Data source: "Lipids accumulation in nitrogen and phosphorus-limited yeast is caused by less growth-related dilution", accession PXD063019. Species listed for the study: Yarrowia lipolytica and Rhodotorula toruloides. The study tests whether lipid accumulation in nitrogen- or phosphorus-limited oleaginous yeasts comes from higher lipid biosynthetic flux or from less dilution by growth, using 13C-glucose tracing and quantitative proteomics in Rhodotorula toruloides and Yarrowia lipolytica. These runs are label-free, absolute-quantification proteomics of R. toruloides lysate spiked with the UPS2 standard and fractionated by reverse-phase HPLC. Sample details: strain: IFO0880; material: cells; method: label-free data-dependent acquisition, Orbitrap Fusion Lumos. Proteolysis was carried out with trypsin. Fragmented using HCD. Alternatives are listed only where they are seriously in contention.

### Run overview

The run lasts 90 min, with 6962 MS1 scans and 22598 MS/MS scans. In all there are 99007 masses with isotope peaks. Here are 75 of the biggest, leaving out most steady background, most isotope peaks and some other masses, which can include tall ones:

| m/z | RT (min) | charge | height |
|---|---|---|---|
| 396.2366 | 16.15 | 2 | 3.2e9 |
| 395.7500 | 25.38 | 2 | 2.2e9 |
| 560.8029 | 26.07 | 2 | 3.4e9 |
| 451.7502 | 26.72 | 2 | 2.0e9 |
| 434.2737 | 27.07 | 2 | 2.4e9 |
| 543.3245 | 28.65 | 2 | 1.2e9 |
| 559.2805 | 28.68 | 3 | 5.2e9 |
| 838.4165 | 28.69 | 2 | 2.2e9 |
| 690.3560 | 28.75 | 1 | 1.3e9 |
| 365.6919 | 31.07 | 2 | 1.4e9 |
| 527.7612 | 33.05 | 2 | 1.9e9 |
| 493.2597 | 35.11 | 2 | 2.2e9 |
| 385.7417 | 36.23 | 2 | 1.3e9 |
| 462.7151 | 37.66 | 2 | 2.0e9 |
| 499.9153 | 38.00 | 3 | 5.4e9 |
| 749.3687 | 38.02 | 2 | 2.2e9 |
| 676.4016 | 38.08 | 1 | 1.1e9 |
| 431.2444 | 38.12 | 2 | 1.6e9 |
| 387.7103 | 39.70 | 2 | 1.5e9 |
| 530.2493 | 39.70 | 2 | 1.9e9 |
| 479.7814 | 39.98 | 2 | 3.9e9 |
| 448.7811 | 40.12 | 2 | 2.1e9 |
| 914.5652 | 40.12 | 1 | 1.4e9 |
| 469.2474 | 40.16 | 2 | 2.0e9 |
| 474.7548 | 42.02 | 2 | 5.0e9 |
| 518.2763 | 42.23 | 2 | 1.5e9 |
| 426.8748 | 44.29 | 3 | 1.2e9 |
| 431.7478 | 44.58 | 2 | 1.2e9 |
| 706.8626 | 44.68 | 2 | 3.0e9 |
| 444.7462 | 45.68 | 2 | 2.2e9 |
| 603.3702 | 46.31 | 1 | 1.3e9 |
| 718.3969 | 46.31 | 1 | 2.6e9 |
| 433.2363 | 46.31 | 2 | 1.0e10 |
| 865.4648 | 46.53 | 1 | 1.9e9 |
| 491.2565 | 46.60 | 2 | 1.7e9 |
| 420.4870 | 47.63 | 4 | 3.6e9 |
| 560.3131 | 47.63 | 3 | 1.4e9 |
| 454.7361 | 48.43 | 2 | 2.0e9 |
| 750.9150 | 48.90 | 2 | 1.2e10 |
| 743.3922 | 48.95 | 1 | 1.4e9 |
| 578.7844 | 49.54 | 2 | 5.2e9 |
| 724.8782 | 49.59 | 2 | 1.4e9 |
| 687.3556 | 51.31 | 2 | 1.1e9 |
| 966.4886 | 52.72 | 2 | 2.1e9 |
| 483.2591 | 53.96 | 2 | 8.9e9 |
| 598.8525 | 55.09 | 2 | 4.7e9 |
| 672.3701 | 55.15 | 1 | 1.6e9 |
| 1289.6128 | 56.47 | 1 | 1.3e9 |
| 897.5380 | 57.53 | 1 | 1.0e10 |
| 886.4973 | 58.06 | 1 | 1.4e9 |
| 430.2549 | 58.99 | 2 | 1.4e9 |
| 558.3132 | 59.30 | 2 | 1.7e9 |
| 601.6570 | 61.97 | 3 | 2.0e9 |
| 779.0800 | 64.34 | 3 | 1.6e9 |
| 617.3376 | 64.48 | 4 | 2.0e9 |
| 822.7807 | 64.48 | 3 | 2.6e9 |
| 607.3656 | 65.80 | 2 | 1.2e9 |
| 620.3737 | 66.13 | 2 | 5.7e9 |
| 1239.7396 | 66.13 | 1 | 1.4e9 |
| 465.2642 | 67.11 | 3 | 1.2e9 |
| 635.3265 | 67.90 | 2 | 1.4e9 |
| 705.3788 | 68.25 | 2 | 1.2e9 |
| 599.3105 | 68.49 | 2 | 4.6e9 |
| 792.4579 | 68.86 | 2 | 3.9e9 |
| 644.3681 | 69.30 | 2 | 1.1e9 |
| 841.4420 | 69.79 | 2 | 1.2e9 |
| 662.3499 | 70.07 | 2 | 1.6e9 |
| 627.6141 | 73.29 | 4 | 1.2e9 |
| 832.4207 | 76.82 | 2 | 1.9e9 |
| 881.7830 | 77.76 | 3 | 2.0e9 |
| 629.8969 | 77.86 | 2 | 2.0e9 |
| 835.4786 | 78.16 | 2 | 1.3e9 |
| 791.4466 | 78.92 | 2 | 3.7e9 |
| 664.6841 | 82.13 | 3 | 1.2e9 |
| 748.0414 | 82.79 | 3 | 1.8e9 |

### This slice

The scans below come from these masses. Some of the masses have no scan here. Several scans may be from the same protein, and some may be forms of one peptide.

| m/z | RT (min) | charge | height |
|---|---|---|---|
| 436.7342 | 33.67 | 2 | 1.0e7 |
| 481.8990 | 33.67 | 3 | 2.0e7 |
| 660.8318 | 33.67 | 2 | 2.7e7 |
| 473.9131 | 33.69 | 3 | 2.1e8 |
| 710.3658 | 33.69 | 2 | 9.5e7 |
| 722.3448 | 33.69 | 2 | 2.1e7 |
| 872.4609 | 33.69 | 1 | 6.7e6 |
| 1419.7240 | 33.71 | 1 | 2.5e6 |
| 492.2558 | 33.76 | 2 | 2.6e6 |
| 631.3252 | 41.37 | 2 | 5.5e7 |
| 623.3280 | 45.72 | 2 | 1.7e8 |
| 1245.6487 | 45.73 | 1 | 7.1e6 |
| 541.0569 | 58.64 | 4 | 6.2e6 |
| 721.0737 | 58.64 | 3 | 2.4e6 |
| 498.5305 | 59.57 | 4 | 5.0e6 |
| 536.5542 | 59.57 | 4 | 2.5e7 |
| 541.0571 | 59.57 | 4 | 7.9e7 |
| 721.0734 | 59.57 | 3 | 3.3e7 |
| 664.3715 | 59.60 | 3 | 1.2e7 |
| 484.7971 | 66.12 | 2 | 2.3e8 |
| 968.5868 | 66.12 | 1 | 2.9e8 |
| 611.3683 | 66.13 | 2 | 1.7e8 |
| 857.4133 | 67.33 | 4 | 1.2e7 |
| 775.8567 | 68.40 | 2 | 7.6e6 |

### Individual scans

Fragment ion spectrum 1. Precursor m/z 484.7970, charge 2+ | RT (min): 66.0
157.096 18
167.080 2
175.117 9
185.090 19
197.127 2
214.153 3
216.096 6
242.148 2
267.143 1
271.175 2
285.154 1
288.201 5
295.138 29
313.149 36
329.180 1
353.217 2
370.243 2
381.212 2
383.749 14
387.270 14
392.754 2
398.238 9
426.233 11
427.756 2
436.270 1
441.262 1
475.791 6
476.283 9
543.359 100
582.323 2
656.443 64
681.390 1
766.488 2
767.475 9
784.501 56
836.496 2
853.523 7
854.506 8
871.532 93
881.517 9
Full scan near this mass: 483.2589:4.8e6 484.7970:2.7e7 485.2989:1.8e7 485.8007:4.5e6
Peak labels: 175.12 -> y1 +R, 288.20 -> y2 +L, 387.27 -> y3 +V, 543.36 -> y5 +GV, 656.44 -> y6 +I, 784.50 -> y7 +Q, 392.75 -> y7++, 871.53 -> y8 +S, 436.27 -> y8++, 185.09 -> b2 +PS, 313.15 -> b3 +Q, 426.23 -> b4 +I, 582.32 -> b6 +GV, 681.39 -> b7 +V, 271.18 -> y2-NH3, 370.24 -> y3-NH3, 767.48 -> y7-NH3, 853.52 -> y8-H2O, 854.51 -> y8-NH3, 427.76 -> y8-NH3++, 167.08 -> b2-H2O, 295.14 -> b3-H2O, 157.10 -> a2, 285.15 -> a3, 398.24 -> a4, 475.79 -> precursor-H2O++, 476.28 -> precursor-NH3++, 214.15 -> int(QI-CO), 216.10 -> int(SQ), 242.15 -> int(QI), 329.18 -> int(SQI)
Suggested sequence: PSQIGVVLR
Confidence in the match: near certain, 99%
Protein: 40S ribosomal protein S13, variant (AAT19DRAFT_11141, A0A061BLG3)

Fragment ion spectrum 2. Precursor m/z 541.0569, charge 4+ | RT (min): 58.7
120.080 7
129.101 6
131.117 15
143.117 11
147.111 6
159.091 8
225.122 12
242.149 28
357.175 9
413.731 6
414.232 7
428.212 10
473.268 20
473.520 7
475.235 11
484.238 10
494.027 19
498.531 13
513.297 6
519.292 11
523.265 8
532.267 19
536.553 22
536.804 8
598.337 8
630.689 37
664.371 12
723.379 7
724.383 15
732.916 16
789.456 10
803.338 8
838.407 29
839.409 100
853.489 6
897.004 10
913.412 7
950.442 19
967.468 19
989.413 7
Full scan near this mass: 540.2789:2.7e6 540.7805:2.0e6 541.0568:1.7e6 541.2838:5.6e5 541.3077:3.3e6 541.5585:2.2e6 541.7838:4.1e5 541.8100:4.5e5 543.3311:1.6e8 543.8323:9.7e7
Peak labels: 147.11 -> y1 +K, 732.92 -> y14++, 789.46 -> y15++ +I, 897.00 -> y17++ +SQ, 598.34 -> y17+++, 630.69 -> y18+++ +P, 473.27 -> y18++++, 664.37 -> y19+++ +T, 498.53 -> y19++++, 129.10 -> y1-H2O, 143.12 -> a2, 536.55 -> precursor-H2O++++, 536.80 -> precursor-NH3++++, 473.52 -> y18++++ 13C
Suggested sequence: GLTPSQIGVVLRDSHGVAQVK
Confidence in the match: very likely, 90%
Protein: 40S ribosomal protein S13, variant (AAT19DRAFT_11141, A0A061BLG3)

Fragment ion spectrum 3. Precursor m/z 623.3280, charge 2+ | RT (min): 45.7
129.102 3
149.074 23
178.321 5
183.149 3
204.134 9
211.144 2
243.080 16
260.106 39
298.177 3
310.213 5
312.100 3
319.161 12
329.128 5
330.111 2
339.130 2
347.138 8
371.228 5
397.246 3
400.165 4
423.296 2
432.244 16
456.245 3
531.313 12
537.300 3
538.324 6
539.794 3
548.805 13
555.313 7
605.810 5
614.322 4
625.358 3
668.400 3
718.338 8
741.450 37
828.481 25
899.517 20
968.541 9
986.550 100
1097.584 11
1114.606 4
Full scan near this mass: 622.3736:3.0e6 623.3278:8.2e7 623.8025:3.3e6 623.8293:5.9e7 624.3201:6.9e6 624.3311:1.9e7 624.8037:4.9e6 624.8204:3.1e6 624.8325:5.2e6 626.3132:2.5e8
Peak labels: 204.13 -> y2 +GK, 319.16 -> y3 +D, 432.24 -> y4 +I, 531.31 -> y5 +V, 741.45 -> y7 +PI, 371.23 -> y7++, 828.48 -> y8 +S, 899.52 -> y9 +A, 986.55 -> y10 +S, 1114.61 -> y11 +Q, 260.11 -> b2 +MQ, 347.14 -> b3 +S, 129.10 -> y1-H2O, 968.54 -> y10-H2O, 1097.58 -> y11-NH3, 548.81 -> y11-H2O++, 243.08 -> b2-NH3, 329.13 -> b3-H2O, 330.11 -> b3-NH3, 400.17 -> b4-H2O, 614.32 -> precursor-H2O++, 183.15 -> int(PI-CO), 211.14 -> int(PI), 298.18 -> int(SPI), 310.21 -> int(PIV), 397.25 -> int(SPIV), 423.30 -> int(PIVI), 538.32 -> int(PIVID)
Suggested sequence: MQSASPIVIDGK
Confidence in the match: near certain, 99%
Protein: 60S ribosomal protein l16 (Rt10032_c16g5625, A0A511KMK3)

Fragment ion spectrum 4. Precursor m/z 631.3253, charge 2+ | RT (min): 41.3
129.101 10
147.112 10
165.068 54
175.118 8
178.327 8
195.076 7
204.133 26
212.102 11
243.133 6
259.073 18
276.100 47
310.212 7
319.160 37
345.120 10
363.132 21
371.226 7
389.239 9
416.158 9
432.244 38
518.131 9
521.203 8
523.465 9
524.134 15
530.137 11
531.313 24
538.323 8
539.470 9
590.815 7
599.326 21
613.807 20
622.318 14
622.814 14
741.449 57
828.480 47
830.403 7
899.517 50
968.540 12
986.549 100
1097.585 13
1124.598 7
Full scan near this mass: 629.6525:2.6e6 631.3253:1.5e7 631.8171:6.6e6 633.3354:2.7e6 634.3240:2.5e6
Against scan 3, the neutral mass is about 15.99 Da heavier. Shared peaks include that scan's y3, y4, y5, y7, y7++, y8, y9 and y10. Moved by the same mass: that scan's b2 to 276.10, b3 to 363.13.
Peak labels: 147.11 -> y1 +K, 204.13 -> y2 +G, 319.16 -> y3 +D, 432.24 -> y4 +I, 531.31 -> y5 +V, 741.45 -> y7 +PI, 371.23 -> y7++, 828.48 -> y8 +S, 899.52 -> y9 +A, 986.55 -> y10 +S, 276.10 -> b2 +M(ox)Q, 363.13 -> b3 +S, 521.20 -> b5 +AS, 830.40 -> b8 +PIV, 129.10 -> y1-H2O, 968.54 -> y10-H2O, 1097.59 -> y11-NH3, 212.10 -> b2-CH4SO, 259.07 -> b2-NH3, 345.12 -> b3-H2O, 416.16 -> b4-H2O, 599.33 -> precursor-CH4SO++, 622.32 -> precursor-H2O++, 622.81 -> precursor-NH3++, 310.21 -> int(PIV), 538.32 -> int(PIVID)
Suggested sequence: M(ox)QSASPIVIDGK
Confidence in the match: near certain, 99%
Protein: 60S ribosomal protein l16 (Rt10032_c16g5625, A0A511KMK3)

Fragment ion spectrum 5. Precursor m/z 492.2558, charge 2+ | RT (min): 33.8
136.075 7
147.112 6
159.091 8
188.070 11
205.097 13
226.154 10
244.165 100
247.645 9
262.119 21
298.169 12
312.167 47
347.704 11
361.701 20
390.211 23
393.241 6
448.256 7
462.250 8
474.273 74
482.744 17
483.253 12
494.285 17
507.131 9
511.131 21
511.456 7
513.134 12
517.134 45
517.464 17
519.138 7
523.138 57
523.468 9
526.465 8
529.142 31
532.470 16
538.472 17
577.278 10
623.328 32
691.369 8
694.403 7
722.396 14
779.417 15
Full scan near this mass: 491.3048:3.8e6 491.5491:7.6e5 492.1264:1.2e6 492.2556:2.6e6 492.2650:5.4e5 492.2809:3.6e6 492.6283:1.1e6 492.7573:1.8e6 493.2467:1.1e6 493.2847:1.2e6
Peak labels: 205.10 -> y1 +W, 262.12 -> y2 +G, 494.29 -> b4, 247.65 -> b4++, 623.33 -> b5 +E, 312.17 -> b5++, 722.40 -> b6 +V, 361.70 -> b6++, 779.42 -> b7 +G, 390.21 -> b7++, 694.40 -> a6, 483.25 -> precursor-H2O++, 159.09 -> Imm-W
Suggested sequence: RLSHEVGW
Confidence in the match: very likely, 90%
Protein: 60S ribosomal protein l16 (Rt10032_c16g5625, A0A511KMK3)

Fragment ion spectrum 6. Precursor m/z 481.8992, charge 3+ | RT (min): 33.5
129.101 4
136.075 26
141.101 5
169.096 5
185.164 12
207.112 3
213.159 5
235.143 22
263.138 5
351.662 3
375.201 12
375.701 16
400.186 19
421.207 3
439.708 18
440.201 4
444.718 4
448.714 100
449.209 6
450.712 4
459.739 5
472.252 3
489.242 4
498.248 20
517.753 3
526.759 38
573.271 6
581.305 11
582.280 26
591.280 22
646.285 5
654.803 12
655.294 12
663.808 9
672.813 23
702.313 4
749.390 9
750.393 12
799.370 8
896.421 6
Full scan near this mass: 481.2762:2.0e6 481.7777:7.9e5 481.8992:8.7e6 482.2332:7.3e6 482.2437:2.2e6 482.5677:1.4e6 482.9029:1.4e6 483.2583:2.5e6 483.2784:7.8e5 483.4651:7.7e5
Peak labels: 702.31 -> y5, 351.66 -> y5++, 799.37 -> y6 +P, 400.19 -> y6++, 896.42 -> y7 +P, 448.71 -> y7++, 498.25 -> y8++ +V, 526.76 -> y9++ +G, 591.28 -> y10++ +E, 672.81 -> y11++ +Y, 263.14 -> b2 +VY, 449.21 -> b4 +EG, 129.10 -> y1-H2O, 439.71 -> y7-H2O++, 440.20 -> y7-NH3++, 489.24 -> y8-H2O++, 517.75 -> y9-H2O++, 582.28 -> y10-H2O++, 663.81 -> y11-H2O++, 235.14 -> a2, 421.21 -> a4, 136.08 -> Imm-Y
Suggested sequence: VYEGVPPPYDRK plus an aluminium ion in place of three protons (+23.958 Da), site not determined
Confidence in the match: very likely, 90%
Protein: 60S ribosomal protein l16 (Rt10032_c16g5625, A0A511KMK3)

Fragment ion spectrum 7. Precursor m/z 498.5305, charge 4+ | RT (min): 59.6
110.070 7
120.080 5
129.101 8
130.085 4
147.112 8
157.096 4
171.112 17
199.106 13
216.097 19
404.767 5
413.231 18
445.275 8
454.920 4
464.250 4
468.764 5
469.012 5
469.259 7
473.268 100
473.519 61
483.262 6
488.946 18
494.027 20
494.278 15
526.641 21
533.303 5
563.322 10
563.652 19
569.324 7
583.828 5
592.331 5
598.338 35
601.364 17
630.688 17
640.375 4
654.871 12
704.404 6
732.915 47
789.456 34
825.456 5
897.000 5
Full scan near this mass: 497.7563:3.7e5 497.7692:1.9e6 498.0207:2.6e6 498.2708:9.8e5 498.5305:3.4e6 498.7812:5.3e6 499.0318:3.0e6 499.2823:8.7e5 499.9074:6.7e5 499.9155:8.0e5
Against scan 2, the neutral mass is about 170.11 Da lighter. Recurring here: scan 2's y1, y14++, y15++, y17++, y17+++, y18+++ and y18++++.
Peak labels: 147.11 -> y1 +K, 445.28 -> y4 +AQV, 601.36 -> y6 +GV, 825.46 -> y8 +SH, 413.23 -> y8++, 654.87 -> y12++, 704.40 -> y13++ +V, 732.92 -> y14++ +G, 488.95 -> y14+++, 789.46 -> y15++ +I, 526.64 -> y15+++, 569.32 -> y16+++ +Q, 897.00 -> y17++ +S, 598.34 -> y17+++, 630.69 -> y18+++ +P, 473.27 -> y18++++, 199.11 -> b2 +TP, 583.83 -> b11++, 464.25 -> b13+++ +SH, 483.26 -> b14+++ +G, 129.10 -> y1-H2O, 130.09 -> y1-NH3, 171.11 -> a2, 494.03 -> precursor-H2O++++, 494.28 -> precursor-NH3++++, 157.10 -> int(GV), 216.10 -> int(SQ), 110.07 -> Imm-H, 473.52 -> y18++++ 13C
Suggested sequence: TPSQIGVVLRDSHGVAQVK
Confidence in the match: near certain, 99%
Protein: 40S ribosomal protein S13, variant (AAT19DRAFT_11141, A0A061BLG3)

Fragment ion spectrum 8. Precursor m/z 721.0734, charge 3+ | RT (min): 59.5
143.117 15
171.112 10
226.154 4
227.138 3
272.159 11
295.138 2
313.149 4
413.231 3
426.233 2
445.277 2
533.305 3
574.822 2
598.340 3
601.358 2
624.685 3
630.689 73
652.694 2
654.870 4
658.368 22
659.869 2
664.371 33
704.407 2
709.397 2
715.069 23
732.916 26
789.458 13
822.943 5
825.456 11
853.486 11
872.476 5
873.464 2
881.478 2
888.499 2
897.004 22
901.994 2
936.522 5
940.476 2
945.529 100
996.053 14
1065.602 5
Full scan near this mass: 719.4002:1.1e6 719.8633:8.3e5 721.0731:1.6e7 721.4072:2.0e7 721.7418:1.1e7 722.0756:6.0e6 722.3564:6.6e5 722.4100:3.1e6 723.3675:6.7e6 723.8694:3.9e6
Same neutral mass as scan 2, in a different charge state. Recurring here: that scan's y14++, y15++, y17++, y18+++ and y19+++.
Peak labels: 445.28 -> y4, 601.36 -> y6 +GV, 825.46 -> y8 +SH, 413.23 -> y8++, 940.48 -> y9 +D, 654.87 -> y12++ +VLR, 704.41 -> y13++ +V, 732.92 -> y14++ +G, 789.46 -> y15++ +I, 897.00 -> y17++ +SQ, 945.53 -> y18++ +P, 630.69 -> y18+++, 996.05 -> y19++ +T, 664.37 -> y19+++, 171.11 -> b2 +GL, 272.16 -> b3 +T, 853.49 -> b9, 888.50 -> y17-NH3++, 936.52 -> y18-H2O++, 659.87 -> b13-H2O++, 143.12 -> a2, 715.07 -> precursor-H2O+++, 295.14 -> int(PSQ-H2O), 313.15 -> int(PSQ), 426.23 -> int(PSQI)
Suggested sequence: GLTPSQIGVVLRDSHGVAQVK
Confidence in the match: near certain, 99%
Protein: 40S ribosomal protein S13, variant (AAT19DRAFT_11141, A0A061BLG3)

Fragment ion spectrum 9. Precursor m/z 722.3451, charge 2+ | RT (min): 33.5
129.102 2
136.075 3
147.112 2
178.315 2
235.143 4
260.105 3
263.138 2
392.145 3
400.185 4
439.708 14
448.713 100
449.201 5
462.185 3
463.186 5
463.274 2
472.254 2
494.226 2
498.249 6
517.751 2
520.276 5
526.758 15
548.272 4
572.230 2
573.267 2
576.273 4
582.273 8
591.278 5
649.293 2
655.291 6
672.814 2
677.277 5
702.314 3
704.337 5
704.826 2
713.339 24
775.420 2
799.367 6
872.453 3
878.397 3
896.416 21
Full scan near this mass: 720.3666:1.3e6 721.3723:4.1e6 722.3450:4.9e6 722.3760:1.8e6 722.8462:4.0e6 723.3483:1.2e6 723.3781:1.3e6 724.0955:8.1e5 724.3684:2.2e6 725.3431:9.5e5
Same neutral mass as scan 6, in a different charge state and at about the same time. Shared peaks include that scan's y6, y6++, y7, y7++, y8++, y9++, y10++ and y11++.
Peak labels: 147.11 -> y1 +K, 702.31 -> y5, 799.37 -> y6 +P, 400.19 -> y6++, 896.42 -> y7 +P, 448.71 -> y7++, 498.25 -> y8++ +V, 526.76 -> y9++ +G, 591.28 -> y10++ +E, 672.81 -> y11++ +Y, 263.14 -> b2 +VY, 449.20 -> b4 +EG, 548.27 -> b5 +V, 649.29 -> b11++, 129.10 -> y1-H2O, 878.40 -> y7-H2O, 439.71 -> y7-H2O++, 517.75 -> y9-H2O++, 582.27 -> y10-H2O++, 235.14 -> a2, 520.28 -> a5, 713.34 -> precursor-H2O++, 136.08 -> Imm-Y
Suggested sequence: VYEGVPPPYDRK with an aluminium ion in place of three protons (+23.958 Da) (unlocalised)
Confidence in the match: very likely, 90%
Protein: 60S ribosomal protein l16 (Rt10032_c16g5625, A0A511KMK3)

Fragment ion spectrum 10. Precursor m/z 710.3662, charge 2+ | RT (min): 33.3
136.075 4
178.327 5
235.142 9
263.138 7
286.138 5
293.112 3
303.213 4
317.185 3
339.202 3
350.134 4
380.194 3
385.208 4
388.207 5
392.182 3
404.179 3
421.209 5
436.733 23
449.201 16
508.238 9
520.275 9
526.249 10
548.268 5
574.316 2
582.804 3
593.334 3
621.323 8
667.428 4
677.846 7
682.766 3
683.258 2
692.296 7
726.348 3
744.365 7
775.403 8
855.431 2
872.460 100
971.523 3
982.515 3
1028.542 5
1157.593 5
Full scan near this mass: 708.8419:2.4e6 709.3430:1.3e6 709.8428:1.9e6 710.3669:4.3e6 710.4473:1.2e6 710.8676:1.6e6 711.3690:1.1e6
Compared with scan 9, this peptide measures about 23.96 Da lighter. Shared peaks include that scan's b2, b4 and b5. Moved by the same mass, divided by the ion's charge: scan 9's y6 to 775.40, y6++ to 388.21, y7 to 872.46, y7++ to 436.73.
Peak labels: 303.21 -> y2 +RK, 775.40 -> y6, 388.21 -> y6++, 872.46 -> y7 +P, 436.73 -> y7++, 971.52 -> y8 +V, 1028.54 -> y9 +G, 1157.59 -> y10 +E, 263.14 -> b2 +VY, 392.18 -> b3 +E, 449.20 -> b4 +G, 548.27 -> b5 +V, 855.43 -> y7-NH3, 235.14 -> a2, 421.21 -> a4, 520.28 -> a5, 286.14 -> int(EGV), 293.11 -> int(YE), 350.13 -> int(YEG), 136.08 -> Imm-Y
Suggested sequence: VYEGVPPPYDRK
Confidence in the match: near certain, 99%
Protein: 60S ribosomal protein l16 (Rt10032_c16g5625, A0A511KMK3)

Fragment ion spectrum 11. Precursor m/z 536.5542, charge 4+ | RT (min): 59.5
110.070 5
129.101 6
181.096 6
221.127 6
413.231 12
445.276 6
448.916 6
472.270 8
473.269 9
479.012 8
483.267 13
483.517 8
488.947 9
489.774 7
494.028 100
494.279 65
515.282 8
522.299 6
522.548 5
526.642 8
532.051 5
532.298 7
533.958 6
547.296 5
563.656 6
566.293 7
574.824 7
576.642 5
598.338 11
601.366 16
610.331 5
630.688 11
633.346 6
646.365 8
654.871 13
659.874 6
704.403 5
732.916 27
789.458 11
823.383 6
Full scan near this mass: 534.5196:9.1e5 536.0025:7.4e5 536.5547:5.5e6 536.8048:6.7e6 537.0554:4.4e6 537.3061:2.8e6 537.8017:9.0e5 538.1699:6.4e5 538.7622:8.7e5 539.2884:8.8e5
Relative to scan 8, this peptide measures about 18.01 Da lighter. The peaks in common include that scan's y4, y6, y8++, y12++, y13++, y14++, y15++ and y18+++.
Peak labels: 445.28 -> y4, 601.37 -> y6 +GV, 413.23 -> y8++ +SH, 654.87 -> y12++, 704.40 -> y13++ +V, 732.92 -> y14++ +G, 488.95 -> y14+++, 789.46 -> y15++ +I, 526.64 -> y15+++, 598.34 -> y17+++ +SQ, 630.69 -> y18+++ +P, 473.27 -> y18++++, 494.03 -> y19++++ +T(-h2o), 522.30 -> y20++++ +L, 566.29 -> b6, 659.87 -> b13++, 533.96 -> b16+++ +SHG, 633.35 -> b19+++ +VAQ, 129.10 -> y1-H2O, 646.37 -> y12-NH3++, 532.05 -> precursor-H2O++++, 532.30 -> precursor-NH3++++, 110.07 -> Imm-H, 494.28 -> y19++++ 13C, 522.55 -> y20++++ 13C
Suggested sequence: GLT(-h2o)PSQIGVVLRDSHGVAQVK
Confidence in the match: toss-up, 55%
Close rivals: GLTPS(-h2o)QIGVVLRDSHGVAQVK - long shot, 30%
Too few site-determining ions to place the modification firmly.
Protein: 40S ribosomal protein S13, variant (AAT19DRAFT_11141, A0A061BLG3)

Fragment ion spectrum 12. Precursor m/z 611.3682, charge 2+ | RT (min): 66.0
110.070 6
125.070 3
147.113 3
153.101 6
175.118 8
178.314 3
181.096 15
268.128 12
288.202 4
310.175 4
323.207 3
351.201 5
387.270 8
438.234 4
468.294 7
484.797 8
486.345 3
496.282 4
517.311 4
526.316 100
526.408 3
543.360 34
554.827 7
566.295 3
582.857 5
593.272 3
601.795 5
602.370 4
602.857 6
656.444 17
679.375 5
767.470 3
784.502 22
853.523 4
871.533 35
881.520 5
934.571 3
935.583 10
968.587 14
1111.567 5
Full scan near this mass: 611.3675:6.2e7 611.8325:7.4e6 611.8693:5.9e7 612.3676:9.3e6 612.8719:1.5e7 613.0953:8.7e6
Against scan 1, this peptide measures about 253.14 Da heavier. The two peak together, so the shorter may have broken off the longer in the ion source. Recurring here: scan 1's y1, y2, y3, y5, y6, y7 and y8. Moved by the same mass: that scan's b2 to 438.23 (b5 here), b3 to 566.30 (b6 here), b4 to 679.38 (b7 here).
Peak labels: 175.12 -> y1 +R, 288.20 -> y2 +L, 387.27 -> y3 +V, 543.36 -> y5 +GV, 656.44 -> y6 +I, 784.50 -> y7 +Q, 871.53 -> y8 +S, 968.59 -> y9 +P, 484.80 -> y9++, 526.32 -> y10++ +T(-h2o), 582.86 -> y11++ +L, 351.20 -> b4, 438.23 -> b5 +S, 566.30 -> b6 +Q, 679.38 -> b7 +I, 767.47 -> y7-NH3, 853.52 -> y8-H2O, 517.31 -> y10-H2O++, 153.10 -> b2-H2O, 323.21 -> a4, 602.86 -> precursor-NH3++, 181.10 -> int(T(-h2o)P), 268.13 -> int(T(-h2o)PS)
Suggested sequence: GLT(-h2o)PSQIGVVLR
Confidence in the match: very likely, 85%
Protein: 40S ribosomal protein S13, variant (AAT19DRAFT_11141, A0A061BLG3)

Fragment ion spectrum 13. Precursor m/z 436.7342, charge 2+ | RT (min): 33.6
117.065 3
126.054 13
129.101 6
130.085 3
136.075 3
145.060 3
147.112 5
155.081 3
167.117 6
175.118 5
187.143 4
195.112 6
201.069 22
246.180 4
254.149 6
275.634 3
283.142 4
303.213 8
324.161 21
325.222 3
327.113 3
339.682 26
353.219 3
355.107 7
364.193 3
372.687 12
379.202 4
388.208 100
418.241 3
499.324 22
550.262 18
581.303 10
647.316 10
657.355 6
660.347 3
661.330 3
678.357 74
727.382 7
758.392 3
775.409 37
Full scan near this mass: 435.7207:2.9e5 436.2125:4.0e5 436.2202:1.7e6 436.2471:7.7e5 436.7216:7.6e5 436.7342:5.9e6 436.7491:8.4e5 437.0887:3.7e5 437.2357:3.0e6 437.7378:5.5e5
Compared with scan 10, this peptide measures about 547.26 Da lighter. The two peak together, so the shorter may have broken off the longer in the ion source. Shared peaks include that scan's y2, y6 and y6++.
Peak labels: 147.11 -> y1 +K, 303.21 -> y2 +R, 418.24 -> y3 +D, 581.30 -> y4 +Y, 678.36 -> y5 +P, 339.68 -> y5++, 775.41 -> y6 +P, 388.21 -> y6++, 195.11 -> b2 +PP, 129.10 -> y1-H2O, 130.09 -> y1-NH3, 660.35 -> y5-H2O, 661.33 -> y5-NH3, 379.20 -> y6-H2O++, 167.12 -> a2, 136.08 -> Imm-Y
Suggested sequence: PPPYDRK
Confidence in the match: near certain, 99%
Protein: 60S ribosomal protein l16 (Rt10032_c16g5625, A0A511KMK3)

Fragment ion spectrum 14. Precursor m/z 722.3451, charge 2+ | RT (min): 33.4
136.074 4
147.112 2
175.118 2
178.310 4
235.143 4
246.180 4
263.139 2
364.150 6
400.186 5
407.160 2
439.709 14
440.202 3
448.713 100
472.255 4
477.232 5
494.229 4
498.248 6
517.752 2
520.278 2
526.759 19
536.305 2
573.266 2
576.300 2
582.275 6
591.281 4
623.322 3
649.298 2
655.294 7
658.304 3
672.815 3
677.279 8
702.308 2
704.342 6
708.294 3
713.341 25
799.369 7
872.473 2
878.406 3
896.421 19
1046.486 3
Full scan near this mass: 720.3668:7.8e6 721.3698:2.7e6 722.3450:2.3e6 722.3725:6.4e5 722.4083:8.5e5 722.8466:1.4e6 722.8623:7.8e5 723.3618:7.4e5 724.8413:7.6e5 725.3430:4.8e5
Same precursor as scan 9 and at about the same time. Recurring here: that scan's y6, y6++, y7, y7++, y8++, y9++, y10++ and y11++.
Peak labels: 147.11 -> y1 +K, 702.31 -> y5, 799.37 -> y6 +P, 400.19 -> y6++, 896.42 -> y7 +P, 448.71 -> y7++, 498.25 -> y8++ +V, 526.76 -> y9++ +G, 591.28 -> y10++ +E, 672.82 -> y11++ +Y, 263.14 -> b2 +VY, 649.30 -> b11++, 878.41 -> y7-H2O, 439.71 -> y7-H2O++, 440.20 -> y7-NH3++, 517.75 -> y9-H2O++, 582.28 -> y10-H2O++, 235.14 -> a2, 713.34 -> precursor-H2O++, 136.07 -> Imm-Y
Suggested sequence: VYEGVPPPYDRK and an aluminium ion in place of three protons (+23.958 Da), position not fixed by the fragments
Confidence in the match: very likely, 90%
Protein: 60S ribosomal protein l16 (Rt10032_c16g5625, A0A511KMK3)

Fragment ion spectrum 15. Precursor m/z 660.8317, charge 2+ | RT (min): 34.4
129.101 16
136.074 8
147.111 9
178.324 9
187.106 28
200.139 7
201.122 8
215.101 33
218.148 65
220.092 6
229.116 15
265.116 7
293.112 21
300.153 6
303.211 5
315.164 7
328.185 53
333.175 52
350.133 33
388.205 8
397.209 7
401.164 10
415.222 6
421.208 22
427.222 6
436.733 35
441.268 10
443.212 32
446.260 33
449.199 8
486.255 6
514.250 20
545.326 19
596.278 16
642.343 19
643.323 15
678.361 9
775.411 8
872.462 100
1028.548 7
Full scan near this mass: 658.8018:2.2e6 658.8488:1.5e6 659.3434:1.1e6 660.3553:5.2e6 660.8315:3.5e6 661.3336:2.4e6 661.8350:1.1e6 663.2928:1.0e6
Against scan 10, the neutral mass is about 99.07 Da lighter. The two peak together, so the shorter may have broken off the longer in the ion source. The peaks in common include scan 10's y2, y6, y6++, y7, y7++ and y9. Moved by the same mass: scan 10's b3 to 293.11 (b2 here), b4 to 350.13 (b3 here), b5 to 449.20 (b4 here).
Peak labels: 147.11 -> y1 +K, 303.21 -> y2 +R, 678.36 -> y5 +PYD, 775.41 -> y6 +P, 388.21 -> y6++, 872.46 -> y7 +P, 436.73 -> y7++, 1028.55 -> y9 +GV, 293.11 -> b2 +YE, 350.13 -> b3 +G, 449.20 -> b4 +V, 129.10 -> y1-H2O, 265.12 -> a2, 421.21 -> a4, 136.07 -> Imm-Y
Suggested sequence: YEGVPPPYDRK
Confidence in the match: near certain, 99%
Protein: 60S ribosomal protein l16 (Rt10032_c16g5625, A0A511KMK3)

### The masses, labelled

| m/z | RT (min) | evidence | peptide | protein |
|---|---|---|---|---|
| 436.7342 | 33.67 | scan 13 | PPPYDRK | 60S ribosomal protein l16 (A0A511KMK3) |
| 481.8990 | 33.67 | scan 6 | VYEGVPPPYDRK and an aluminium ion in place of three protons (+23.958 Da), position not fixed by the fragments | 60S ribosomal protein l16 (A0A511KMK3) |
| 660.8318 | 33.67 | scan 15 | YEGVPPPYDRK | 60S ribosomal protein l16 (A0A511KMK3) |
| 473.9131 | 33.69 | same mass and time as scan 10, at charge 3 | VYEGVPPPYDRK | 60S ribosomal protein l16 (A0A511KMK3) |
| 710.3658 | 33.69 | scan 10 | VYEGVPPPYDRK | 60S ribosomal protein l16 (A0A511KMK3) |
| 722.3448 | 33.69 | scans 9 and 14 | VYEGVPPPYDRK, carrying an aluminium ion in place of three protons (+23.958 Da) at an undetermined site | 60S ribosomal protein l16 (A0A511KMK3) |
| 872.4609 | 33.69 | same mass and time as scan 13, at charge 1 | PPPYDRK | 60S ribosomal protein l16 (A0A511KMK3) |
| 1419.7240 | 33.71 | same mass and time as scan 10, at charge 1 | VYEGVPPPYDRK | 60S ribosomal protein l16 (A0A511KMK3) |
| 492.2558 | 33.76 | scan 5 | RLSHEVGW | 60S ribosomal protein l16 (A0A511KMK3) |
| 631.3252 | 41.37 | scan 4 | M(ox)QSASPIVIDGK | 60S ribosomal protein l16 (A0A511KMK3) |
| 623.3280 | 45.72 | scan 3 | MQSASPIVIDGK | 60S ribosomal protein l16 (A0A511KMK3) |
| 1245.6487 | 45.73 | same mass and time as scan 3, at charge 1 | MQSASPIVIDGK | 60S ribosomal protein l16 (A0A511KMK3) |
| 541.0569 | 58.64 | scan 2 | GLTPSQIGVVLRDSHGVAQVK | 40S ribosomal protein S13, variant (A0A061BLG3) |
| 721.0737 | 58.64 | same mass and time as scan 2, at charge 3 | GLTPSQIGVVLRDSHGVAQVK | 40S ribosomal protein S13, variant (A0A061BLG3) |
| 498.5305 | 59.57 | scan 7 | TPSQIGVVLRDSHGVAQVK | 40S ribosomal protein S13, variant (A0A061BLG3) |
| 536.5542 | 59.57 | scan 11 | GLT(-h2o)PSQIGVVLRDSHGVAQVK (site uncertain) | 40S ribosomal protein S13, variant (A0A061BLG3) |
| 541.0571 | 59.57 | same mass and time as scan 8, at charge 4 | GLTPSQIGVVLRDSHGVAQVK | 40S ribosomal protein S13, variant (A0A061BLG3) |
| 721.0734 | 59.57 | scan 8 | GLTPSQIGVVLRDSHGVAQVK | 40S ribosomal protein S13, variant (A0A061BLG3) |
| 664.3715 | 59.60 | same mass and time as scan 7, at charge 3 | TPSQIGVVLRDSHGVAQVK | 40S ribosomal protein S13, variant (A0A061BLG3) |
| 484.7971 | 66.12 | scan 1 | PSQIGVVLR | 40S ribosomal protein S13, variant (A0A061BLG3) |
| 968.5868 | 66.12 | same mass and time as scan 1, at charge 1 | PSQIGVVLR | 40S ribosomal protein S13, variant (A0A061BLG3) |
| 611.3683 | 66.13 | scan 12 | GLT(-h2o)PSQIGVVLR | 40S ribosomal protein S13, variant (A0A061BLG3) |
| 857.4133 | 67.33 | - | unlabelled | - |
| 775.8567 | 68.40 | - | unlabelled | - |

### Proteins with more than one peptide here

- Scans 1, 2, 7, 8, 11 and 12: 4 peptides of 40S ribosomal protein S13, variant (AAT19DRAFT_11141, A0A061BLG3). These scans cover residues 44-64 of its 151 residues.
- Scans 3, 4, 5, 6, 9, 10, 13, 14 and 15: 5 peptides of 60S ribosomal protein l16 (Rt10032_c16g5625, A0A511KMK3). These scans cover residues 9-20, 124-135 and 160-167 of its 220 residues.